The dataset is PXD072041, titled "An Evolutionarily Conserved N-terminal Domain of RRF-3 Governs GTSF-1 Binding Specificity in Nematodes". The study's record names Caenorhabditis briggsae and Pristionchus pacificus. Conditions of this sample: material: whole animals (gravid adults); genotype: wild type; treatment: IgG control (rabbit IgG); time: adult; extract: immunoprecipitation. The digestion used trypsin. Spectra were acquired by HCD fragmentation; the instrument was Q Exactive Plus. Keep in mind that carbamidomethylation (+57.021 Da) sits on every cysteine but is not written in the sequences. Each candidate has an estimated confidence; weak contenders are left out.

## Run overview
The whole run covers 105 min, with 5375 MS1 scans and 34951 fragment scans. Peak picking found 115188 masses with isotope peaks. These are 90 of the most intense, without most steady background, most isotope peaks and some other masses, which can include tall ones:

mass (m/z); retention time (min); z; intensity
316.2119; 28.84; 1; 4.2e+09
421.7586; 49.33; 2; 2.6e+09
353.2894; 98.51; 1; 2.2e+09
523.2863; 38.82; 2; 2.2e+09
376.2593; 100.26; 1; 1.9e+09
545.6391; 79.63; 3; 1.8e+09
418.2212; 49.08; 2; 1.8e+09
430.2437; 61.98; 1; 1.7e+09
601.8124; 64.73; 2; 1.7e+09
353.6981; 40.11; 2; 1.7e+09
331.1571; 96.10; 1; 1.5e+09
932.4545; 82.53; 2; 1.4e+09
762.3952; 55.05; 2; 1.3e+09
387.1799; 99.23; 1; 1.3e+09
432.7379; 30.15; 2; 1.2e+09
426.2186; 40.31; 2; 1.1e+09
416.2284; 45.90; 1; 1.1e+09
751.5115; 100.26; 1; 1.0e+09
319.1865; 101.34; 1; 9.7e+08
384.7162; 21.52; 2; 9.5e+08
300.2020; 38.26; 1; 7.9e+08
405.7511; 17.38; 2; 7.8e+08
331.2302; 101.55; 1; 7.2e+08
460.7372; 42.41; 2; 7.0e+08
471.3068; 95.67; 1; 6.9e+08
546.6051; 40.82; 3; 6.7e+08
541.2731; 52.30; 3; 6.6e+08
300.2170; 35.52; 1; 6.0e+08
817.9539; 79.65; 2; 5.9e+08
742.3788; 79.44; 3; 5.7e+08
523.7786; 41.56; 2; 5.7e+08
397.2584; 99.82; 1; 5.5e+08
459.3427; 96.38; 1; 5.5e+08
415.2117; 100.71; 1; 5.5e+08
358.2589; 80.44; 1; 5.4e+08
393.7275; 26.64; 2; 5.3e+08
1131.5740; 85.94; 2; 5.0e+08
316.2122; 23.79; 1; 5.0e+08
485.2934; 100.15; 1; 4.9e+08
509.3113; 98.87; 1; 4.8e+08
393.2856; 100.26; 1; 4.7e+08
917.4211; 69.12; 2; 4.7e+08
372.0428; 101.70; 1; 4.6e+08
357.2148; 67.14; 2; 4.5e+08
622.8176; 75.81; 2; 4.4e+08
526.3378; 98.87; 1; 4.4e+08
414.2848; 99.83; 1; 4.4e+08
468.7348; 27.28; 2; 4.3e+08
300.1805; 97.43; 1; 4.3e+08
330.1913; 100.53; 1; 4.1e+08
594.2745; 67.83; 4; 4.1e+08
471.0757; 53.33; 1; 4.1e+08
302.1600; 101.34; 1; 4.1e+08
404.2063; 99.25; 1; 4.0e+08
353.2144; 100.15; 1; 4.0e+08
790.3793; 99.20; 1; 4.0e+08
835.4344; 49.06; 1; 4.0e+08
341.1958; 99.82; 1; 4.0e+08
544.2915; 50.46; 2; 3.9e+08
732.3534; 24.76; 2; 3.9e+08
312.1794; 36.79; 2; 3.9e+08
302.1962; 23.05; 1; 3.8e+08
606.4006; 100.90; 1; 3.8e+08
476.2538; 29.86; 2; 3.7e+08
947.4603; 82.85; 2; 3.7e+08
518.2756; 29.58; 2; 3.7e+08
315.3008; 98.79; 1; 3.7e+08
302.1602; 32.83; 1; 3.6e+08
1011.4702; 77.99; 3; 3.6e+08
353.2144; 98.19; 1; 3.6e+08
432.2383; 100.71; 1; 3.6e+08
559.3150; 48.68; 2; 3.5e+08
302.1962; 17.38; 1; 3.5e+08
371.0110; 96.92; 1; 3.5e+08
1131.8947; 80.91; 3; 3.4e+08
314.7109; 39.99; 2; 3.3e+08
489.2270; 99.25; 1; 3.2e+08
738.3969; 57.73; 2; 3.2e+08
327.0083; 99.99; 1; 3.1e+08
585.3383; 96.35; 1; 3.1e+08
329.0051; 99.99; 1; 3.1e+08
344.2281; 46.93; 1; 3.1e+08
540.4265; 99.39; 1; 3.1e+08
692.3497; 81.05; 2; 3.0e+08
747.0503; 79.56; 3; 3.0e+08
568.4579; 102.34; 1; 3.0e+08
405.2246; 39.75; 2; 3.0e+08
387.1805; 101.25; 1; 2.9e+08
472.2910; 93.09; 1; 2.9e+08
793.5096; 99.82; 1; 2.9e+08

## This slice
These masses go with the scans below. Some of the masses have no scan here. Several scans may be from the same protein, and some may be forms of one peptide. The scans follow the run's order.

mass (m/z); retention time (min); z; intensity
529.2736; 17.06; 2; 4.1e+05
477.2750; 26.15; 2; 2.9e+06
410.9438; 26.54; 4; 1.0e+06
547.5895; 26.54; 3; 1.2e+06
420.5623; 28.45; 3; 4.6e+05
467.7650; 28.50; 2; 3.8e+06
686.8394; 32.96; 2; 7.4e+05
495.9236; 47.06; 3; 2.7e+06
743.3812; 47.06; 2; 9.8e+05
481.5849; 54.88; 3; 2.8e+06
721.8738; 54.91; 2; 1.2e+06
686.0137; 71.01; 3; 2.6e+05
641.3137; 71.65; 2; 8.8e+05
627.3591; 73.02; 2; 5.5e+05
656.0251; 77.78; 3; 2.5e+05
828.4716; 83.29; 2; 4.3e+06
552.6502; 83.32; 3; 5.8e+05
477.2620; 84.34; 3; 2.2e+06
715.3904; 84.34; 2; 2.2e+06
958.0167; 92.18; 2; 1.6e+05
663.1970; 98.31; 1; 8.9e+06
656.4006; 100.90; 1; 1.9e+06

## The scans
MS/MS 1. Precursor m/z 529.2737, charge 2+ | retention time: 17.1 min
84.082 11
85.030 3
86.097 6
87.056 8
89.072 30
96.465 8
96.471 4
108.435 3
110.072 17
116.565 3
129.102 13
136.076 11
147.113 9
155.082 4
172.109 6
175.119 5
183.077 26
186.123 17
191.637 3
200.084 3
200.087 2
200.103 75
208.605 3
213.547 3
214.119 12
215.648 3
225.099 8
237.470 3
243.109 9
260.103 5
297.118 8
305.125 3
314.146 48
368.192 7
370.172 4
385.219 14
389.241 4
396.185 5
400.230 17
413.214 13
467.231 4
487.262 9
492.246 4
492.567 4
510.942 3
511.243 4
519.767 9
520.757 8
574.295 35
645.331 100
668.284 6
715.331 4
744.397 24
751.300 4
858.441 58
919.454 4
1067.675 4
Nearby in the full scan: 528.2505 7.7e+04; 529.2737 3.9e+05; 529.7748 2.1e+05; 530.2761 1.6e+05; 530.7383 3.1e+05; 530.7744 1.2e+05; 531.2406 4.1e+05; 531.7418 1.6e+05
Peak annotations:
N immonium 87.056
int(PG) 155.082
a2 172.109
y1 175.119
b2-NH3 183.077
int(NV-CO) 186.123
b2 200.103
int(NV) 214.119
int(QN) 243.109
b3-NH3 297.118
b3 314.146
a4 385.219
b4-NH3 396.185
y4 400.230
b4 413.214
y5 487.262
precursor-NH3^2 520.757
y6 574.295
y7 645.331
y8 744.397
y9 858.441
Candidate: AQNVASSPGAR (prob. 99%)
Protein: cGMP-dependent protein kinase (WBGene00117029, A0A2A6CMB8, Pristionchus pacificus)

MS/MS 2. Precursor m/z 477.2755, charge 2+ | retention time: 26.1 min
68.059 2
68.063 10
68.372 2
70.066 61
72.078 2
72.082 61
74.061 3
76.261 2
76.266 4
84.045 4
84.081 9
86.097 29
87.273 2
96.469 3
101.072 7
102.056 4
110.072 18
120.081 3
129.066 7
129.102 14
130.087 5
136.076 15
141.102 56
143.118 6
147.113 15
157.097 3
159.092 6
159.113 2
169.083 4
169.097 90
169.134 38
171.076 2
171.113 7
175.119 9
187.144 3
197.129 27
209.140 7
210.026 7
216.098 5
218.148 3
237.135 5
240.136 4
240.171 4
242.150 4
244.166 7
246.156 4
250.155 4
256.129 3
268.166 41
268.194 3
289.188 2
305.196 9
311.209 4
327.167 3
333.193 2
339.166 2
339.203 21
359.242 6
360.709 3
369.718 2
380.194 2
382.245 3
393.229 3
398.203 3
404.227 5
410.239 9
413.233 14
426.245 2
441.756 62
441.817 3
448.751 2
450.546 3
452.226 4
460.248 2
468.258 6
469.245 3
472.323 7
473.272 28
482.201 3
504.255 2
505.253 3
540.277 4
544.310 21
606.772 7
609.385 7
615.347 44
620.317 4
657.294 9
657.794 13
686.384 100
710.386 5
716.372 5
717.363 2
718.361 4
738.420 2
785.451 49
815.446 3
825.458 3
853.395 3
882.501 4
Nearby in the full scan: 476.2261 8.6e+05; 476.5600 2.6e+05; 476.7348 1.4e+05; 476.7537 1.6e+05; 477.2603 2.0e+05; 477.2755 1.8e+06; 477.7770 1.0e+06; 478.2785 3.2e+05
Peak annotations:
P immonium 70.066
V immonium 72.082
K-NH3 immonium 84.081
y1-H2O 129.102
y1-NH3 130.087
a2 141.102
int(VA-CO) 143.118
y1 147.113
b2 169.097
int(PV-CO) 169.134
int(VA) 171.113
int(PV) 197.129
y2 218.148
int(AAP) 240.136
a3 240.171
int(VAA) 242.150
b3-H2O 250.155
int(APS) 256.129
b3 268.166
y3 289.188
a4 311.209
int(AAPS) 327.167
b4 339.203
a5 382.245
y9^2 393.229
b5 410.239
y10^2 441.756
y5 473.272
y6 544.310
y7 615.347
y8 686.384
y9 785.451
y10 882.501
Candidate: APVAAAPSAAK (prob. 99%)
Protein: T-complex protein 1 subunit delta (WBGene00100829, A0A2A6D417, Pristionchus pacificus)

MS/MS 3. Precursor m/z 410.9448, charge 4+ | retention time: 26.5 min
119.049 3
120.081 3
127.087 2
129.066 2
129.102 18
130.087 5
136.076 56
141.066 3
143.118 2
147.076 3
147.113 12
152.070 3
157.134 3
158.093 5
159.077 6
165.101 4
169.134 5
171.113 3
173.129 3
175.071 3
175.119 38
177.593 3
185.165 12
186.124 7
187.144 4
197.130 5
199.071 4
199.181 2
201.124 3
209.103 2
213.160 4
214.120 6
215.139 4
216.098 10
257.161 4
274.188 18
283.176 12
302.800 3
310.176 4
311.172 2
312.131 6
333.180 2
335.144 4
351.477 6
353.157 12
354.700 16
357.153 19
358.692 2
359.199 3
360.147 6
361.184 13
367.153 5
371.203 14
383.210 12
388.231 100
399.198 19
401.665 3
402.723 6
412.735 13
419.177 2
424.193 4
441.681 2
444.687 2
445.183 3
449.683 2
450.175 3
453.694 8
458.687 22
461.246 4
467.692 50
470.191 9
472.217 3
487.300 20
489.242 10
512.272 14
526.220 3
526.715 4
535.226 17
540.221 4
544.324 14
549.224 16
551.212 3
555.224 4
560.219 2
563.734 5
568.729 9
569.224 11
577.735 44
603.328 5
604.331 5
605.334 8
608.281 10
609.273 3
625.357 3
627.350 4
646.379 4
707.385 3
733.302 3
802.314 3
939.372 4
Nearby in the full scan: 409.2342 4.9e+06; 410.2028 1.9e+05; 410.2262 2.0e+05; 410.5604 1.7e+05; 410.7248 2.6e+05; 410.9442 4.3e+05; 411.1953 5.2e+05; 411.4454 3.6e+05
Peak annotations:
Y immonium 136.076
y1-NH3 158.093
y1 175.119
int(VN-CO) 186.124
b2-NH3 199.071
int(HA) 209.103
int(VN) 214.120
b2 216.098
y2-NH3 257.161
y2 274.188
b9^3 312.131
b3-H2O 335.144
b3 353.157
b7^2 367.153
y3-NH3 371.203
y3 388.231
b8-H2O^2 401.665
b4 424.193
b9-H2O^2 458.687
b9^2 467.692
y4 487.300
b10-H2O^2 540.221
y5 544.324
b10^2 549.224
b11-H2O^2 568.729
b11-NH3^2 569.224
b11^2 577.735
y6 707.385
b7 733.302
Candidate: SQHAN[Deamidated]GHSNYGVNVR (prob. 95%)
Protein: T-complex protein 1 subunit delta (WBGene00100829, A0A2A6D417, Pristionchus pacificus)

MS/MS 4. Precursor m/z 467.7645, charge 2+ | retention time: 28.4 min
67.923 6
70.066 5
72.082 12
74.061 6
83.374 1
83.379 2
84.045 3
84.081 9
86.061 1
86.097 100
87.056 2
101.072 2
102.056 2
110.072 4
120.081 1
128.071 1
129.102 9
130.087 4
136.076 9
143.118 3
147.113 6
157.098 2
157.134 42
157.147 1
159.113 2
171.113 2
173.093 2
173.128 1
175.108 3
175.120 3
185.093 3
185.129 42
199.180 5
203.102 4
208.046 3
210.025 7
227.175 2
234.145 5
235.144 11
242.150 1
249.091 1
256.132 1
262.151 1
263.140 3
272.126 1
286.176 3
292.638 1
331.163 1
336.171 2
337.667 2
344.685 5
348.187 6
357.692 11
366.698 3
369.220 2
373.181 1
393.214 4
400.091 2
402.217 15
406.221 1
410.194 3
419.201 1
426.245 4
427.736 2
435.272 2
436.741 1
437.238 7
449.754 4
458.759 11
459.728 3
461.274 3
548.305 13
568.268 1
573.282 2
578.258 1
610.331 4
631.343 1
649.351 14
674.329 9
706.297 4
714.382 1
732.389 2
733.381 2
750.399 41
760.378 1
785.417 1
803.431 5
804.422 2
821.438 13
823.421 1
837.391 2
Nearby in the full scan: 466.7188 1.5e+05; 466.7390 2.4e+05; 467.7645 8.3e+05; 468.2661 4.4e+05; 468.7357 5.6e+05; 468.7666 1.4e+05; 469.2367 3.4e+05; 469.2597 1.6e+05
Peak annotations:
T immonium 74.061
K-NH3 immonium 84.081
L/I immonium 86.097
N immonium 87.056
y1-H2O 129.102
y1-NH3 130.087
y1 147.113
a2 157.134
int(AT) 173.093
int(TT-CO) 175.108
int(TT-H2O) 185.093
b2 185.129
int(TT) 203.102
y2 234.145
b3 286.176
y3-NH3 331.163
y3 348.187
y7-H2O^2 366.698
y8-H2O^2 402.217
precursor-H2O^2 458.759
y4 461.274
y5 548.305
y6-H2O 631.343
y6 649.351
y7-H2O 732.389
y7 750.399
y8-H2O 803.431
y8 821.438
Candidate: LATTSLNSK (prob. 99%)
Protein: T-complex protein 1 subunit delta (WBGene00100829, A0A2A6D417, Pristionchus pacificus)
Likely also present: VYTM[Oxidation]GPPR (2+), giving y1 175.120, b2 263.140, y4 426.245, y5 573.282, y6 674.329, y7 837.391

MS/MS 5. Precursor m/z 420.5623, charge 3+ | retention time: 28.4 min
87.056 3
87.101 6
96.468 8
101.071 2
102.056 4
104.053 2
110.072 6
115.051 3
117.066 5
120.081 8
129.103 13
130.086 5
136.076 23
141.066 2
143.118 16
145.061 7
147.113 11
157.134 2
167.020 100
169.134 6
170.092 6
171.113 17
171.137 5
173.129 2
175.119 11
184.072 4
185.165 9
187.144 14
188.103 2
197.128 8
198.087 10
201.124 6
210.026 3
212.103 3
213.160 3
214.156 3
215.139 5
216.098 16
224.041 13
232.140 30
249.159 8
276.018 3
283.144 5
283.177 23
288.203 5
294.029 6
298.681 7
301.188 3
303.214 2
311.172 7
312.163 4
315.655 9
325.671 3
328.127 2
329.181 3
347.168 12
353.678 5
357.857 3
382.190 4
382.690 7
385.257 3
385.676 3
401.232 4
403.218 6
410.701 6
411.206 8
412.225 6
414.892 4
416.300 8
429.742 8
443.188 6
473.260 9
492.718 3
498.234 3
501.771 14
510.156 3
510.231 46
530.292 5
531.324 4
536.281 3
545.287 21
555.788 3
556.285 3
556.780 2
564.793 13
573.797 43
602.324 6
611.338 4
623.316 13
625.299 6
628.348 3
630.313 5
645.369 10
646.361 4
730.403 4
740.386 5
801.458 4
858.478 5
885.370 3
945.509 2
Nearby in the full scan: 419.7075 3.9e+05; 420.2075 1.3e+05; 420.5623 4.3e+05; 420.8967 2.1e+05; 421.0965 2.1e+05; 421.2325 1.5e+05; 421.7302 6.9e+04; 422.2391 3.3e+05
Peak annotations:
N immonium 87.056
y1-H2O 129.103
y1-NH3 130.086
a2 143.118
y1 147.113
b2 171.113
y2 303.214
y7^2 401.232
y3 416.300
y8^2 429.742
y9^2 473.260
b7-H2O 498.234
y10^2 501.771
y4 531.324
y11-H2O^2 536.281
y11^2 545.287
y12-H2O^2 564.793
y12^2 573.797
y5-NH3 628.348
y5 645.369
y7 801.458
y8 858.478
y9 945.509
Candidate: LGSGSGGVNDIRK (prob. 99%)
Protein: cGMP-dependent protein kinase (WBGene00117029, A0A2A6CMB8, Pristionchus pacificus)

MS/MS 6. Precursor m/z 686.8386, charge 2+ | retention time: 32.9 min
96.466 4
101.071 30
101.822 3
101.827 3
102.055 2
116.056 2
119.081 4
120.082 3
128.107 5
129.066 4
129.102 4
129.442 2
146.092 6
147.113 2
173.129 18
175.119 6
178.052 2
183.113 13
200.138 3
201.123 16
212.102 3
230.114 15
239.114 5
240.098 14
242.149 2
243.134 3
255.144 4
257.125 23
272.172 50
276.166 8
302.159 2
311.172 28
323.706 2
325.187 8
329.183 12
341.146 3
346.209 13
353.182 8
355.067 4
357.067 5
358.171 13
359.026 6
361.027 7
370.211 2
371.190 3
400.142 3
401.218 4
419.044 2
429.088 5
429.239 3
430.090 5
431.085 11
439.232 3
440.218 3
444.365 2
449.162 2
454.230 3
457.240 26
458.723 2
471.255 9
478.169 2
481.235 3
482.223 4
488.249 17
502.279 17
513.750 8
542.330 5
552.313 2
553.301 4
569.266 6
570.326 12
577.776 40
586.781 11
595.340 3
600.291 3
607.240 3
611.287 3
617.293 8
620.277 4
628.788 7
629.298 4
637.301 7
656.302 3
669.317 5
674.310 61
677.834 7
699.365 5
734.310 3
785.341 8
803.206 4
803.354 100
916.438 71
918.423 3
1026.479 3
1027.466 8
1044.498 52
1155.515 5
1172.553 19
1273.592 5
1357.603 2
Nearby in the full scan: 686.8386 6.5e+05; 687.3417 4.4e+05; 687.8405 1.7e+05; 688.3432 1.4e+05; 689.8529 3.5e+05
Peak annotations:
Q immonium 101.071
E immonium 102.055
a2 173.129
y1 175.119
b2-H2O 183.113
b2 201.123
int(TQ-H2O) 212.102
int(TQ) 230.114
int(QI) 242.149
int(IE) 243.134
y2-NH3 255.144
int(QQ) 257.125
y2 272.172
b3-H2O 311.172
b3 329.183
int(QIE-H2O) 353.182
int(TQQ) 358.171
int(QQI) 370.211
int(QIE) 371.190
y3 401.218
b4-H2O 439.232
b4-NH3 440.218
b4 457.240
y8^2 458.723
int(TQQI) 471.255
y4 488.249
y9-H2O^2 513.750
a5 542.330
b5-H2O 552.313
b5-NH3 553.301
b5 570.326
y10-H2O^2 577.776
y10^2 586.781
y5 617.293
y11-NH3^2 628.788
y11^2 637.301
y6-H2O 656.302
y6 674.310
precursor-H2O^2 677.834
b6 699.365
y7-H2O 785.341
y7 803.354
y8 916.438
y9-H2O 1026.479
y9-NH3 1027.466
y9 1044.498
y10 1172.553
y11 1273.592
Candidate: VTQQIEGESEPR (prob. 99%)
Protein: cGMP-dependent protein kinase (WBGene00117029, A0A2A6CMB8, Pristionchus pacificus)

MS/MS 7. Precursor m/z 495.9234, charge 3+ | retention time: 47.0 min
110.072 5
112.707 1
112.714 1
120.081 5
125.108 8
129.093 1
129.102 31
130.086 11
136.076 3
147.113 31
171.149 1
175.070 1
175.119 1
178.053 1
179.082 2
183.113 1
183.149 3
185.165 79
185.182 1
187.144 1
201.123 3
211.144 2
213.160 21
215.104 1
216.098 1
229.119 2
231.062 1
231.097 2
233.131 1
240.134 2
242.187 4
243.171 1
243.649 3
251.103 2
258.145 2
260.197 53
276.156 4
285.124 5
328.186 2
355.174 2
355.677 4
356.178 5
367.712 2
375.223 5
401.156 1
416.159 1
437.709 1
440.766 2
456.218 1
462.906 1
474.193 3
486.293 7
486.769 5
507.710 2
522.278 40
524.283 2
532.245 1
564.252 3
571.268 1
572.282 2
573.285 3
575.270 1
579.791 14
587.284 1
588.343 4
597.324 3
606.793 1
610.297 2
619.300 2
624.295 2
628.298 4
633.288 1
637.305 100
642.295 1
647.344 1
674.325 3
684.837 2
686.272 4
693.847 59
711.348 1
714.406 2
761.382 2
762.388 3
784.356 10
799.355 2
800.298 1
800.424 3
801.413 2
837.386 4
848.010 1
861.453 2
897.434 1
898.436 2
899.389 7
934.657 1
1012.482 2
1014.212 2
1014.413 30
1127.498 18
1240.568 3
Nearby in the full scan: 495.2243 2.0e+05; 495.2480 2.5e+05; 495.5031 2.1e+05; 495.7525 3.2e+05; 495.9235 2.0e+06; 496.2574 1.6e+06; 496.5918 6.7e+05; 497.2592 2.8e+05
Peak annotations:
y1-H2O 129.102
y1-NH3 130.086
y1 147.113
a2 185.165
int(LD-CO) 201.123
b2 213.160
int(VD) 215.104
int(LD) 229.119
int(DD) 231.062
y2-H2O 242.187
y2-NH3 243.171
y2 260.197
b3 328.186
y3 375.223
int(DSRP) 456.218
int(DDSR) 474.193
y9^2 522.278
y10^2 579.791
y11-H2O^2 628.298
y11^2 637.305
y12-H2O^2 684.837
y12^2 693.847
Candidate: VLDDSRPDNVDLK (prob. 99%)
Protein: T-complex protein 1 subunit delta (WBGene00100829, A0A2A6D417, Pristionchus pacificus)

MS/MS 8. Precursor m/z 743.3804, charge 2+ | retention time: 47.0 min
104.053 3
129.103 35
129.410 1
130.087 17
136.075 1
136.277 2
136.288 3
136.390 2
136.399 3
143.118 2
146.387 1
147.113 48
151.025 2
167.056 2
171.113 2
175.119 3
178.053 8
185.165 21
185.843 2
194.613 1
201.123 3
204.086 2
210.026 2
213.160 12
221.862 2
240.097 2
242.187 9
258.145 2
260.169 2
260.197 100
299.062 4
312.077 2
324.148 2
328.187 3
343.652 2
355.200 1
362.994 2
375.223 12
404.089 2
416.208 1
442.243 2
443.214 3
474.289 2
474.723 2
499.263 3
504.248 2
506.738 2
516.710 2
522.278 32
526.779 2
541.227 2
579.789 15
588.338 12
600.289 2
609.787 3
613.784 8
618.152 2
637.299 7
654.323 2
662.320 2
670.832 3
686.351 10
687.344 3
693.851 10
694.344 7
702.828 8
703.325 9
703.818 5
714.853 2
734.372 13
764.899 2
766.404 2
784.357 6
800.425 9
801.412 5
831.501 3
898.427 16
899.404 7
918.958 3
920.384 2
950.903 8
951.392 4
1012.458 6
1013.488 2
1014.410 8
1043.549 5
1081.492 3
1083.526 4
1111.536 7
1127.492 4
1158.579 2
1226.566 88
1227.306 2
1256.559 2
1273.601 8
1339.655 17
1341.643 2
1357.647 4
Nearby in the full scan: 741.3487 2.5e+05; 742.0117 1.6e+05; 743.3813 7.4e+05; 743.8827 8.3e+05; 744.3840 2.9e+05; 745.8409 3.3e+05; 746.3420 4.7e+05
Same neutral mass as scan 7, in a different charge state and at about the same time. Shared peaks include that scan's b3, y1, y2, y3, y9^2, y10^2, y11^2 and y12^2.
Peak annotations:
y1-H2O 129.103
y1-NH3 130.087
y1 147.113
a2 185.165
b2 213.160
y2-H2O 242.187
y2 260.197
b3 328.187
y3 375.223
b4 443.214
y4 474.289
b9^2 506.738
y9^2 522.278
int(PDNVD) 541.227
y10^2 579.789
y5 588.338
b11^2 613.784
y11^2 637.299
b6 686.351
y12^2 693.851
precursor-H2O^2 734.372
y7 800.425
b8 898.427
b9 1012.458
y9 1043.549
b10 1111.536
y10 1158.579
b11 1226.566
y11-NH3 1256.559
y11 1273.601
b12 1339.655
Candidate: VLDDSRPDNVDLK (prob. 99%)
Protein: T-complex protein 1 subunit delta (WBGene00100829, A0A2A6D417, Pristionchus pacificus)

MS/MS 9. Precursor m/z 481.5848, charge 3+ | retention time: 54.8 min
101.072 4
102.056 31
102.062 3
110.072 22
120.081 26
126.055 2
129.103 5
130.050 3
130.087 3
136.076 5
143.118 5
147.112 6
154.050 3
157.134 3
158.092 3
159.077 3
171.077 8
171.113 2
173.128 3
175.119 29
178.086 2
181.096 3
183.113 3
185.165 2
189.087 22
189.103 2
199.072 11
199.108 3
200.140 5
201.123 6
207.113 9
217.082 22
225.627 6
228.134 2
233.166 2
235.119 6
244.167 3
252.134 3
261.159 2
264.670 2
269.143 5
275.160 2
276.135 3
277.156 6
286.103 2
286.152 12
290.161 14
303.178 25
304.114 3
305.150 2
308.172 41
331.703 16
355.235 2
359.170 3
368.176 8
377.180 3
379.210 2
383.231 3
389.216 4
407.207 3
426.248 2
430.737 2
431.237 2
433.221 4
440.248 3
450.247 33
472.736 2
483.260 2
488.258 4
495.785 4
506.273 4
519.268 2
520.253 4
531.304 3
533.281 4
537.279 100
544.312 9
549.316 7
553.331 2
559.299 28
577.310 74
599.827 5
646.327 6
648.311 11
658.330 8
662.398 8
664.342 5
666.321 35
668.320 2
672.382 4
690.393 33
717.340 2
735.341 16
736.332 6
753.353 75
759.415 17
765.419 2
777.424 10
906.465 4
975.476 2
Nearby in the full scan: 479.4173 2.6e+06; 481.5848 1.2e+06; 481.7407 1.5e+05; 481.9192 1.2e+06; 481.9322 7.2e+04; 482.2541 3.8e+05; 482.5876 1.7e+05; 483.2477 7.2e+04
Peak annotations:
Q immonium 101.072
E immonium 102.056
H immonium 110.072
F immonium 120.081
a2 143.118
y1-NH3 158.092
b2 171.113
int(IS-CO) 173.128
y1 175.119
int(PT-H2O) 181.096
int(IS-H2O) 183.113
int(SE-CO) 189.087
int(SE-H2O) 199.072
int(PT) 199.108
int(IS) 201.123
int(SE) 217.082
y3^2 225.627
int(HP) 235.119
y4^2 269.143
int(FQ) 276.135
int(SES-H2O) 286.103
y2-NH3 286.152
b3-H2O 290.161
y2 303.178
int(SES) 304.114
b3 308.172
y6-H2O^2 368.176
y6^2 377.180
int(PTAI) 383.231
b8^2 389.216
int(HPTA) 407.207
y3-NH3 433.221
y3 450.247
b5-H2O 488.258
b5 506.273
y4-H2O 519.268
y4-NH3 520.253
y4 537.279
a6 549.316
b6-H2O 559.299
b6 577.310
y5-H2O 648.311
a7 662.398
y5 666.321
b7-H2O 672.382
b7 690.393
y6-H2O 735.341
y6-NH3 736.332
y6 753.353
b8-H2O 759.415
b8 777.424
b9 906.465
Candidate: GIHPTAISESFQR (prob. 99%)
Protein: T-complex protein 1 subunit delta (WBGene00100829, A0A2A6D417, Pristionchus pacificus)

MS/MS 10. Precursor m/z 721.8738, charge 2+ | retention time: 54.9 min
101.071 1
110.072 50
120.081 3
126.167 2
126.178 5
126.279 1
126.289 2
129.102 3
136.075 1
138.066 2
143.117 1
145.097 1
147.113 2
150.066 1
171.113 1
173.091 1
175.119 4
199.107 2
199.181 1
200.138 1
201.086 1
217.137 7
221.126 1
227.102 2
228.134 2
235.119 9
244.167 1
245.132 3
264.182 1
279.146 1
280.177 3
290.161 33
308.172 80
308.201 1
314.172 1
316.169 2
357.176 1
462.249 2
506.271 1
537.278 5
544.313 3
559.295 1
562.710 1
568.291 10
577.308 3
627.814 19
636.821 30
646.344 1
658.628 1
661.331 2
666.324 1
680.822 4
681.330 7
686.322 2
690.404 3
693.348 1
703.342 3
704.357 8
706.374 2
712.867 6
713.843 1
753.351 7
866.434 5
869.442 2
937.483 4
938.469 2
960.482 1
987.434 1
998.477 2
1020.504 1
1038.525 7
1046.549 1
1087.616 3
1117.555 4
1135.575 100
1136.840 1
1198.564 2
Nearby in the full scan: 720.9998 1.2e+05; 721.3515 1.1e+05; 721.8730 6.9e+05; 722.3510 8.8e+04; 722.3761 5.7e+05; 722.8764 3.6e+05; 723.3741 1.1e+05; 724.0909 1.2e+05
Same neutral mass as scan 9, in a different charge state and at about the same time. Shared peaks include scan 9's b2, b3, b5, b6, y1, y4, y5 and y6.
Peak annotations:
Q immonium 101.071
H immonium 110.072
F immonium 120.081
a2 143.117
int(TA-CO) 145.097
b2 171.113
int(TA) 173.091
y1 175.119
int(PT) 199.107
int(HP) 235.119
a3 280.177
b3-H2O 290.161
b3 308.172
b5 506.271
y4 537.278
b6-H2O 559.295
y10^2 568.291
b6 577.308
y11-H2O^2 627.814
y11^2 636.821
y5 666.324
precursor-H2O^2 712.867
y6 753.351
y7 866.434
y8 937.483
y9-H2O 1020.504
y9 1038.525
y10-H2O 1117.555
y10 1135.575
Candidate: GIHPTAISESFQR (prob. 99%)
Protein: T-complex protein 1 subunit delta (WBGene00100829, A0A2A6D417, Pristionchus pacificus)

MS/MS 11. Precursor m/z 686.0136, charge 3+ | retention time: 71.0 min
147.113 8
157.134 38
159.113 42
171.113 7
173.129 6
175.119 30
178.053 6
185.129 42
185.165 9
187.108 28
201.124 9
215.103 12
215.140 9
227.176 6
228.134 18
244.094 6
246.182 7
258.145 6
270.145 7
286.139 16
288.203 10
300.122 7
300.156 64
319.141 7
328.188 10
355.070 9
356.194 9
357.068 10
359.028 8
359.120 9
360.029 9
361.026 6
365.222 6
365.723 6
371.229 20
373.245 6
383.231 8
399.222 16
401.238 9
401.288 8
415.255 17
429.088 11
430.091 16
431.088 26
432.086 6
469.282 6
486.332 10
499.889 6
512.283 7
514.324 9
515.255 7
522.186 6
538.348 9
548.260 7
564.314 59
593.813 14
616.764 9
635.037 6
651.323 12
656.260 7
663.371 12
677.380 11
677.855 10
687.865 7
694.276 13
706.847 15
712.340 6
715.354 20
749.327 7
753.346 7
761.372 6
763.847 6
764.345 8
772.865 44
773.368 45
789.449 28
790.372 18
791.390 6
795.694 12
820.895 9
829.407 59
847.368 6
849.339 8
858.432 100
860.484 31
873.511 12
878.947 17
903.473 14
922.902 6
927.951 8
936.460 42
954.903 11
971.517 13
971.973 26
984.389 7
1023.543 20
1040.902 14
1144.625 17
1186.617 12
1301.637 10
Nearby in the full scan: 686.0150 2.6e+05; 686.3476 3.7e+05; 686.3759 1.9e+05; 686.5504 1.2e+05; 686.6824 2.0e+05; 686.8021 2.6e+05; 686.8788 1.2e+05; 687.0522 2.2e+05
Peak annotations:
a2 157.134
y1 175.119
b2 185.129
int(ADV) 286.139
y2 288.203
b3 300.156
int(DVL) 328.188
int(DQD) 359.120
a4 371.229
b4 399.222
y3 401.288
y9^2 512.283
int(DQDY) 522.186
y4 538.348
y10^2 593.813
y11^2 651.323
y12-NH3^2 706.847
y12^2 715.354
y13-NH3^2 764.345
y13^2 772.865
y13^2 isotope 773.368
y7 789.449
y14-NH3^2 820.895
y14^2 829.407
y8 860.484
y15^2 878.947
y16-NH3^2 927.951
y16^2 936.460
y17^2 971.973
y9 1023.543
y10 1186.617
y11 1301.637
Candidate: IADVLDQDYYAGGHHIIR (prob. 99%)
Protein: cGMP-dependent protein kinase (WBGene00117029, A0A2A6CMB8, Pristionchus pacificus)

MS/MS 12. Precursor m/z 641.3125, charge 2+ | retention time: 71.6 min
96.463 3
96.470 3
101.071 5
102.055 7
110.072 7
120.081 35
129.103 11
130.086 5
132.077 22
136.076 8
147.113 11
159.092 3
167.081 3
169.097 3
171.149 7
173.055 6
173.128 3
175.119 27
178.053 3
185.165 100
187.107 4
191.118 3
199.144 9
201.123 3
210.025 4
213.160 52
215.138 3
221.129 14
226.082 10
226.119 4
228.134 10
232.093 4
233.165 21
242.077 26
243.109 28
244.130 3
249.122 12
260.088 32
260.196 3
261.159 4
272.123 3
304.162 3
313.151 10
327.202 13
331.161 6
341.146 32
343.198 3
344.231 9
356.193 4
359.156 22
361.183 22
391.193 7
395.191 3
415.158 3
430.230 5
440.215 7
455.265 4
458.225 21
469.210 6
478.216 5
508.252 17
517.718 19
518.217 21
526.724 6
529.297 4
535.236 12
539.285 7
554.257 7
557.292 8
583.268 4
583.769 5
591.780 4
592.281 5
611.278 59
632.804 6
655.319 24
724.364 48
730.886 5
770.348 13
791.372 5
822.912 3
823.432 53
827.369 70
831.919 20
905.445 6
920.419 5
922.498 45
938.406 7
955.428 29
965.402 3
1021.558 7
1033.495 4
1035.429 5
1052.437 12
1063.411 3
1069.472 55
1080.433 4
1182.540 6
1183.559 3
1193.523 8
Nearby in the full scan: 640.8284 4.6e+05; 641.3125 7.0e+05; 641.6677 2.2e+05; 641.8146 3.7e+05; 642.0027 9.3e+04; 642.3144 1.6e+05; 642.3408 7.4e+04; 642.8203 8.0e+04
Peak annotations:
Q immonium 101.071
E immonium 102.055
F immonium 120.081
y1 175.119
a2 185.165
b2 213.160
y2 304.162
b3 327.202
int(LNQ) 356.193
y3 361.183
int(NQGD) 415.158
b4 455.265
y8-H2O^2 469.210
y8^2 478.216
y4 508.252
y9-NH3^2 526.724
y9^2 535.236
y10-NH3^2 583.268
y10-NH3^2 isotope 583.769
y10^2 591.780
y10^2 isotope 592.281
precursor-NH3^2 632.804
y5 655.319
y6 770.348
y7 827.369
y8-NH3 938.406
y8 955.428
y9-NH3 1052.437
y9 1069.472
Candidate: VLNQGDFFGER (prob. 90%)
Protein: cGMP-dependent protein kinase (WBGene00117029, A0A2A6CMB8, Pristionchus pacificus)

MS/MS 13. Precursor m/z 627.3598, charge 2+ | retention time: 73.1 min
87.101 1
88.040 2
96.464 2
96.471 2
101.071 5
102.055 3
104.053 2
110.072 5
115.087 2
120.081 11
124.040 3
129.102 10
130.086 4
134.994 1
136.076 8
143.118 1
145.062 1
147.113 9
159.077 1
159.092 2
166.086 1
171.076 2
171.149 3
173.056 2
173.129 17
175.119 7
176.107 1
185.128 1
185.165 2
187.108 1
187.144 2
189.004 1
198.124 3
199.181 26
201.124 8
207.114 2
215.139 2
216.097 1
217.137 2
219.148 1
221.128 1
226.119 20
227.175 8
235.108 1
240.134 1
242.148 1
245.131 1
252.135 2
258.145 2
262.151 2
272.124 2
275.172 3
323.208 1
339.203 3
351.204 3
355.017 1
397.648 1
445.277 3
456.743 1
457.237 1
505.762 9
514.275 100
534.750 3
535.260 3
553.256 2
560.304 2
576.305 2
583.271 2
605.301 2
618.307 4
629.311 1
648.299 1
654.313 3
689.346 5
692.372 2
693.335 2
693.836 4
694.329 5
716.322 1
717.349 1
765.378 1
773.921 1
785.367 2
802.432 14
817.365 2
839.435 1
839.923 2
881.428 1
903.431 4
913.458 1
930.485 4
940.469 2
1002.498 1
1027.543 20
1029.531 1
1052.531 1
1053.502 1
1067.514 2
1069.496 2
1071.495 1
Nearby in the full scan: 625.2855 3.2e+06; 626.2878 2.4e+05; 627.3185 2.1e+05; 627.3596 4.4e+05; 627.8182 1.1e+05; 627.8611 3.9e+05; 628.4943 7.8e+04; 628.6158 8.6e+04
Peak annotations:
D immonium 88.040
Q immonium 101.071
E immonium 102.055
y1-H2O 129.102
y1-NH3 130.086
y1 147.113
int(PQ-CO) 198.124
a2 199.181
int(PQ) 226.119
b2 227.175
int(QL) 242.148
y2-NH3 258.145
y2 275.172
int(IPQ) 339.203
y4 445.277
y8-H2O^2 456.743
y8-NH3^2 457.237
y9-NH3^2 505.762
y9^2 514.275
y5 560.304
int(PQLED) 583.271
int(PQLEDA) 654.313
y6 689.346
y7 802.432
y8-NH3 913.458
y8 930.485
y9 1027.543
Candidate: LIPQLEDAVQK (prob. 99%)
Protein: cGMP-dependent protein kinase (WBGene00117029, A0A2A6CMB8, Pristionchus pacificus)

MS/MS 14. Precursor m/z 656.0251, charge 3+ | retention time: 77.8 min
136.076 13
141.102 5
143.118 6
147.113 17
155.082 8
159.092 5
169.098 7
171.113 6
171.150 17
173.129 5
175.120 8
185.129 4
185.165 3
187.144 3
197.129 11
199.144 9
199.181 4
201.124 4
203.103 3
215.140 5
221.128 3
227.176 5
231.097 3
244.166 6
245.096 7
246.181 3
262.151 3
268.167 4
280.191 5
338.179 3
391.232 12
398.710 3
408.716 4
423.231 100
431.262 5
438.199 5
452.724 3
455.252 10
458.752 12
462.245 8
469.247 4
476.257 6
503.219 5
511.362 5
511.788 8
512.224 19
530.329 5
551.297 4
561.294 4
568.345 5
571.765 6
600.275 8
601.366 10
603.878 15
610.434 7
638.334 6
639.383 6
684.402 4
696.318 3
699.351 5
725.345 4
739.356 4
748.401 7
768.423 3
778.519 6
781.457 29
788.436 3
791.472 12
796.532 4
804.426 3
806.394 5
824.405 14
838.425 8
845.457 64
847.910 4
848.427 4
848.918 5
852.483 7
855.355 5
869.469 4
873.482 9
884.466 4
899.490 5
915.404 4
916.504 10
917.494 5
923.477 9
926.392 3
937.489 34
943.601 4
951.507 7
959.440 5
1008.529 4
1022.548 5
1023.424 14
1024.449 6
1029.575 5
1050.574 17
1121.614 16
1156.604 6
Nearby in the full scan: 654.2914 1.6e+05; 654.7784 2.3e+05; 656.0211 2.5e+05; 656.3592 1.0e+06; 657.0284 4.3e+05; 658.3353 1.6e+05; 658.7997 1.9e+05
Peak annotations:
int(AP-CO) 141.102
int(AV-CO) 143.118
y1 147.113
W immonium 159.092
int(AP) 169.098
int(AV) 171.113
a2 171.150
int(LA) 185.129
b2 199.144
int(LL-CO) 199.181
int(LL) 227.176
int(PM[Oxidation]) 245.096
y2 246.181
b3-H2O 268.167
y8-CH4SO^2 391.232
y8^2 423.231
y4 431.262
y9^2 458.752
b8^2 469.247
y5 530.329
b5 551.297
y6 601.366
y7-CH4SO 684.402
y7 748.401
y8-CH4SO 781.457
b7-H2O 806.394
b7 824.405
y8 845.457
y16^2 884.466
b8 937.489
y10 1029.575
b9 1050.574
b10 1121.614
Candidate: VVSQHSWLLAPM[Oxidation]AVNAVK (prob. 99%)
Protein: T-complex protein 1 subunit delta (WBGene00100829, A0A2A6D417, Pristionchus pacificus)

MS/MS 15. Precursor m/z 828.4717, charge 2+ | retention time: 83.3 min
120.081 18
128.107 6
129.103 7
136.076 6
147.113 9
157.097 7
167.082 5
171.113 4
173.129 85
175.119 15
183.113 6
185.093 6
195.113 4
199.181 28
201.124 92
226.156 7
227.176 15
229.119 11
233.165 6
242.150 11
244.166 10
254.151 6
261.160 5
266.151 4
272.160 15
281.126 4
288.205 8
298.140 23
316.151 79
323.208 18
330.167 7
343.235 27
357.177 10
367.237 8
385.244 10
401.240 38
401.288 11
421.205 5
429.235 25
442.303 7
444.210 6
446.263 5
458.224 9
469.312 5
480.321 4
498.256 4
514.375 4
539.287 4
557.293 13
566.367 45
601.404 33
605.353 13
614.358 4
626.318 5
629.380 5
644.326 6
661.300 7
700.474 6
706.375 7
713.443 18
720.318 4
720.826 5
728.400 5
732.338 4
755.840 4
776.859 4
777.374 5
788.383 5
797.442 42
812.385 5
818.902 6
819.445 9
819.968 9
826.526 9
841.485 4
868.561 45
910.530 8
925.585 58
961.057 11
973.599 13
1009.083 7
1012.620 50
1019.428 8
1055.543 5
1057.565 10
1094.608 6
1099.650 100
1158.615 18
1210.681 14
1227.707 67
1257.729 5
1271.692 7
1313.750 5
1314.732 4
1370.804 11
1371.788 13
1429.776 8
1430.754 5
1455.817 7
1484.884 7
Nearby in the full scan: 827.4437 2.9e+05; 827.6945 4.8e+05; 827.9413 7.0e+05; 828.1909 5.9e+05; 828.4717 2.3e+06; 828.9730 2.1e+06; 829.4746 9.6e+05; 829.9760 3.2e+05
Peak annotations:
int(AV) 171.113
a2 173.129
y1 175.119
b2-H2O 183.113
int(IL-CO) 199.181
b2 201.124
int(IL) 227.176
int(DI) 229.119
int(IQ) 242.150
y2 288.205
b3-H2O 298.140
b3 316.151
int(TDI) 330.167
int(DIQ) 357.177
a4 401.240
y3 401.288
b4 429.235
int(DIQS) 444.210
int(TDIQ) 458.224
y4 514.375
b5-H2O 539.287
b5 557.293
y5 601.404
y12-H2O^2 605.353
y12^2 614.358
b6-H2O 626.318
b6 644.326
y6 700.474
b8 788.383
y8 868.561
y9 925.585
y10 1012.620
b11 1055.543
y11 1099.650
y12-NH3 1210.681
y12 1227.707
y14 1455.817
Candidate: VTDIQSSGPAVSILLR (prob. 99%)
Protein: T-complex protein 1 subunit delta (WBGene00100829, A0A2A6D417, Pristionchus pacificus)
Likely also present: TVAPSTCSKPTCPPPELLGGPSVFIFPPKPK (4+), giving y1 147.113, y2 244.166, b3 272.160, y4 469.312, y5 566.367, y7 826.526

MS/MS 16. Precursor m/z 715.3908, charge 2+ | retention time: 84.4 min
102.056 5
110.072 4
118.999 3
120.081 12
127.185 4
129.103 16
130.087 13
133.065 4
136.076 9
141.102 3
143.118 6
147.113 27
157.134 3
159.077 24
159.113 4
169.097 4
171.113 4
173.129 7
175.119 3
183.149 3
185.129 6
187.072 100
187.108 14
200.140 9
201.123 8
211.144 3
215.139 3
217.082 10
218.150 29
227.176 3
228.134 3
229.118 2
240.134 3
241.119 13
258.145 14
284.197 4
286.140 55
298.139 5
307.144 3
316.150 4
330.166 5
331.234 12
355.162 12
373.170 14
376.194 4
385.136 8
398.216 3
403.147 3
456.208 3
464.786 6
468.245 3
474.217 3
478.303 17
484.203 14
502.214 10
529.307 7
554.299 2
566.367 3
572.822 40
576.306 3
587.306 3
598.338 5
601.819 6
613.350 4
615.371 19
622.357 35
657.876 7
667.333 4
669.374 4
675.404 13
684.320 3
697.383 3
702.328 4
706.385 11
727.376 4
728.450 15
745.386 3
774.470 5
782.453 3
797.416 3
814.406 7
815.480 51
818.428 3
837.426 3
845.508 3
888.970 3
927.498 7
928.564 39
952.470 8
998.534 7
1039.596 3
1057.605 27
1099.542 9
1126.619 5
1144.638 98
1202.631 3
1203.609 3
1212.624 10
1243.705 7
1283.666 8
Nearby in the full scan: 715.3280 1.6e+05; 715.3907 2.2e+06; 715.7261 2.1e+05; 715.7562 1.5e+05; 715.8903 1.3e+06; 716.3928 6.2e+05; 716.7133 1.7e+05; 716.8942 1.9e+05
Peak annotations:
E immonium 102.056
H immonium 110.072
F immonium 120.081
y1-H2O 129.103
y1-NH3 130.087
int(AV-CO) 143.118
y1 147.113
int(LA-CO) 157.134
a2 159.077
int(VS-CO) 159.113
int(VS-H2O) 169.097
int(AV) 171.113
int(LA) 185.129
b2 187.072
int(VS) 187.108
y2-H2O 200.140
y2-NH3 201.123
int(SE) 217.082
y2 218.150
a3 258.145
b3 286.140
int(VSE-H2O) 298.139
int(VSE) 316.150
int(SEL) 330.166
y3 331.234
b4-H2O 355.162
b4 373.170
int(LHF) 398.216
y8^2 464.786
a5 474.217
y4 478.303
b5-H2O 484.203
b5 502.214
y9^2 529.307
y10^2 572.822
y5-NH3 598.338
y11-H2O^2 613.350
y11^2 622.357
y12^2 657.876
b7-H2O 684.320
b7 702.328
precursor-H2O^2 706.385
y6 728.450
y7 815.480
y8 928.564
b9 952.470
y9-H2O 1039.596
y9 1057.605
b10 1099.542
y10-H2O 1126.619
y10 1144.638
b11 1212.624
y11 1243.705
b12 1283.666
Candidate: DAVSELSLHFLAK (prob. 99%)
Protein: T-complex protein 1 subunit delta (WBGene00100829, A0A2A6D417, Pristionchus pacificus)

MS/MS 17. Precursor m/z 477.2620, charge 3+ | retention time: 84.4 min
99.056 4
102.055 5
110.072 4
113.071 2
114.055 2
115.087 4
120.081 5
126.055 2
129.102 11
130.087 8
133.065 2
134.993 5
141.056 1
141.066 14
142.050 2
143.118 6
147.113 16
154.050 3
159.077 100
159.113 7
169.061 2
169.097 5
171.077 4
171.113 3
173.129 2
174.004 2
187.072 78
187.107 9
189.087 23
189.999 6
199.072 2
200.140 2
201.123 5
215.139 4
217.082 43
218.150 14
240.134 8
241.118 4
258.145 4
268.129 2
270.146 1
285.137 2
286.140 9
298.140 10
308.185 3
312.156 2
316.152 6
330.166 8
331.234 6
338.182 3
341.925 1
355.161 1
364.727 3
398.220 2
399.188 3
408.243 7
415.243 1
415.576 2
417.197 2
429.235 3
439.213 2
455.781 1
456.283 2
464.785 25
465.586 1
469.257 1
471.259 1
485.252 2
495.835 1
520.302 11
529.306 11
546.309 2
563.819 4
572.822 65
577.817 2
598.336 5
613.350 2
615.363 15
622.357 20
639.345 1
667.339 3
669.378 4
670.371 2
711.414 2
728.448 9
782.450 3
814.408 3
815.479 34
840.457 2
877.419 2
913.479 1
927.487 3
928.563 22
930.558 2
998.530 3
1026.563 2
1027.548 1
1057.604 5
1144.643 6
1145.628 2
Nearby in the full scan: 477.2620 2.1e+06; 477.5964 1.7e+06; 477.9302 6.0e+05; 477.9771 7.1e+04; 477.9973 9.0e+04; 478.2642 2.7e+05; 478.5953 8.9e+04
Same neutral mass as scan 16, at another charge and at about the same time. Recurring here: scan 16's y7, y8, y8^2, y9, y9^2, y10, y10^2 and y11^2.
Peak annotations:
E immonium 102.055
H immonium 110.072
F immonium 120.081
y1-H2O 129.102
y1-NH3 130.087
int(AV-CO) 143.118
y1 147.113
a2 159.077
int(VS-CO) 159.113
b2-H2O 169.061
int(VS-H2O) 169.097
int(AV) 171.113
b2 187.072
int(VS) 187.107
int(SE-CO) 189.087
int(SE-H2O) 199.072
y2-H2O 200.140
y2-NH3 201.123
int(SE) 217.082
y2 218.150
a3 258.145
b3-H2O 268.129
int(HF) 285.137
b3 286.140
int(VSE-H2O) 298.140
y5^2 308.185
int(SEL-H2O) 312.156
int(VSE) 316.152
int(SEL) 330.166
y3 331.234
int(SLH) 338.182
b4-H2O 355.161
y6^2 364.727
int(LHF) 398.220
y7^2 408.243
y11^3 415.243
y11^3 isotope 415.576
int(SELS) 417.197
int(VSEL) 429.235
y8-H2O^2 455.781
y8-H2O^2 isotope 456.283
y8^2 464.785
int(HFLA) 469.257
precursor-H2O^3 471.259
int(SLHF) 485.252
y9-H2O^2 520.302
y9^2 529.306
y10-H2O^2 563.819
y10^2 572.822
y5-NH3 598.336
y11-H2O^2 613.350
y5 615.363
y11^2 622.357
y6-NH3 711.414
y6 728.448
y7 815.479
y8 928.563
y9 1057.604
y10 1144.643
Candidate: DAVSELSLHFLAK (prob. 99%)
Protein: T-complex protein 1 subunit delta (WBGene00100829, A0A2A6D417, Pristionchus pacificus)

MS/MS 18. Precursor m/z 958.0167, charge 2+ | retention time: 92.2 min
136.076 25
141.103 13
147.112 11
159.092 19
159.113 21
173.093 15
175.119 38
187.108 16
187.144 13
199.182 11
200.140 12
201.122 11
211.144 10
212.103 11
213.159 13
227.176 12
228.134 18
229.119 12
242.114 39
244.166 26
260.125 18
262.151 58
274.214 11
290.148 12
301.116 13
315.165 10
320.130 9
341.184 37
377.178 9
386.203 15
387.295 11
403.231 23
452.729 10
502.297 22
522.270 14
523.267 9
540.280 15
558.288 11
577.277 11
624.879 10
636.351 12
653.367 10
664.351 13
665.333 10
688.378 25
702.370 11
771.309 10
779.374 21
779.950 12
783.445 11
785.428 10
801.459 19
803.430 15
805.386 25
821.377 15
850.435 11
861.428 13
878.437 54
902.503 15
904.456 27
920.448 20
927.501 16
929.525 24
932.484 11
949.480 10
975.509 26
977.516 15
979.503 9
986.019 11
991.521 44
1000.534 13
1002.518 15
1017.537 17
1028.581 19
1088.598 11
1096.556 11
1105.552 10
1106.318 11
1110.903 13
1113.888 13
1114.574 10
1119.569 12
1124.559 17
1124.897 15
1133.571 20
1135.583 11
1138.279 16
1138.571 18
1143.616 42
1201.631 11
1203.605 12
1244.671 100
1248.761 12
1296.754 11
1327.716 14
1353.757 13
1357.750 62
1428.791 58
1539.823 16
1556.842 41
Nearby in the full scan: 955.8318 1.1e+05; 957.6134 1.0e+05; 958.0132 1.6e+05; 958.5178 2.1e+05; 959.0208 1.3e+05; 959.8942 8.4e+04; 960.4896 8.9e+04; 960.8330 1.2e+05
Peak annotations:
W immonium 159.092
b2 173.093
y1 175.119
b3-H2O 242.114
b3 260.125
y2 290.148
int(SVQ) 315.165
b4-H2O 341.184
y3-NH3 386.203
y3 403.231
y4 502.297
b6-H2O 540.280
b6 558.288
b7-H2O 653.367
y5 688.378
y6-H2O 783.445
y6 801.459
y7 929.525
y8 1028.581
b11-H2O 1096.556
b11 1114.574
y9 1143.616
y10 1244.671
y11 1357.750
y12 1428.791
y13-NH3 1539.823
y13 1556.842
Candidate: TASVQALTDVQLWVLDR (prob. 99%)
Protein: cGMP-dependent protein kinase (WBGene00117029, A0A2A6CMB8, Pristionchus pacificus)

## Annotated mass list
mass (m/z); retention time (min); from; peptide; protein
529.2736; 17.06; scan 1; AQNVASSPGAR; cGMP-dependent protein kinase (A0A2A6CMB8)
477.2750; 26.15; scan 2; APVAAAPSAAK; T-complex protein 1 subunit delta (A0A2A6D417)
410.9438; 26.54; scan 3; SQHAN[Deamidated]GHSNYGVNVR; T-complex protein 1 subunit delta (A0A2A6D417)
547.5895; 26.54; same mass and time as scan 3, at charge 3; SQHAN[Deamidated]GHSNYGVNVR; T-complex protein 1 subunit delta (A0A2A6D417)
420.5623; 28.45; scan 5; LGSGSGGVNDIRK; cGMP-dependent protein kinase (A0A2A6CMB8)
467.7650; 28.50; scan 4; LATTSLNSK; T-complex protein 1 subunit delta (A0A2A6D417)
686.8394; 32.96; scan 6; VTQQIEGESEPR; cGMP-dependent protein kinase (A0A2A6CMB8)
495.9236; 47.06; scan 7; VLDDSRPDNVDLK; T-complex protein 1 subunit delta (A0A2A6D417)
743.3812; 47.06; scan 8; VLDDSRPDNVDLK; T-complex protein 1 subunit delta (A0A2A6D417)
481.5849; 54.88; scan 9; GIHPTAISESFQR; T-complex protein 1 subunit delta (A0A2A6D417)
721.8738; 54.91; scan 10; GIHPTAISESFQR; T-complex protein 1 subunit delta (A0A2A6D417)
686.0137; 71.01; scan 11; IADVLDQDYYAGGHHIIR; cGMP-dependent protein kinase (A0A2A6CMB8)
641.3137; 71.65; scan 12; VLNQGDFFGER; cGMP-dependent protein kinase (A0A2A6CMB8)
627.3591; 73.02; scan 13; LIPQLEDAVQK; cGMP-dependent protein kinase (A0A2A6CMB8)
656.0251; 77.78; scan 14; VVSQHSWLLAPM[Oxidation]AVNAVK; T-complex protein 1 subunit delta (A0A2A6D417)
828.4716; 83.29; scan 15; VTDIQSSGPAVSILLR; T-complex protein 1 subunit delta (A0A2A6D417)
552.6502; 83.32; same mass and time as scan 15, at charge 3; VTDIQSSGPAVSILLR; T-complex protein 1 subunit delta (A0A2A6D417)
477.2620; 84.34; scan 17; DAVSELSLHFLAK; T-complex protein 1 subunit delta (A0A2A6D417)
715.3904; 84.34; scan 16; DAVSELSLHFLAK; T-complex protein 1 subunit delta (A0A2A6D417)
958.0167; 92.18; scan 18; TASVQALTDVQLWVLDR; cGMP-dependent protein kinase (A0A2A6CMB8)
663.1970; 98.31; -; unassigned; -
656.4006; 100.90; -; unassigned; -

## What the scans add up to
- Scans 1, 5, 6, 11, 12, 13 and 18: 7 peptides of cGMP-dependent protein kinase (WBGene00117029, A0A2A6CMB8, Pristionchus pacificus). These scans cover residues 90-100, 144-154, 299-315, 354-371, 389-400, 404-414 and 737-749 of its 804 residues.
- Scans 2, 3, 4, 7, 8, 9, 10, 14, 15, 16 and 17: 8 peptides of T-complex protein 1 subunit delta (WBGene00100829, A0A2A6D417, Pristionchus pacificus). These scans cover residues 73-83, 193-205, 232-258, 260-272, 374-386, 443-458 and 549-563 of its 568 residues.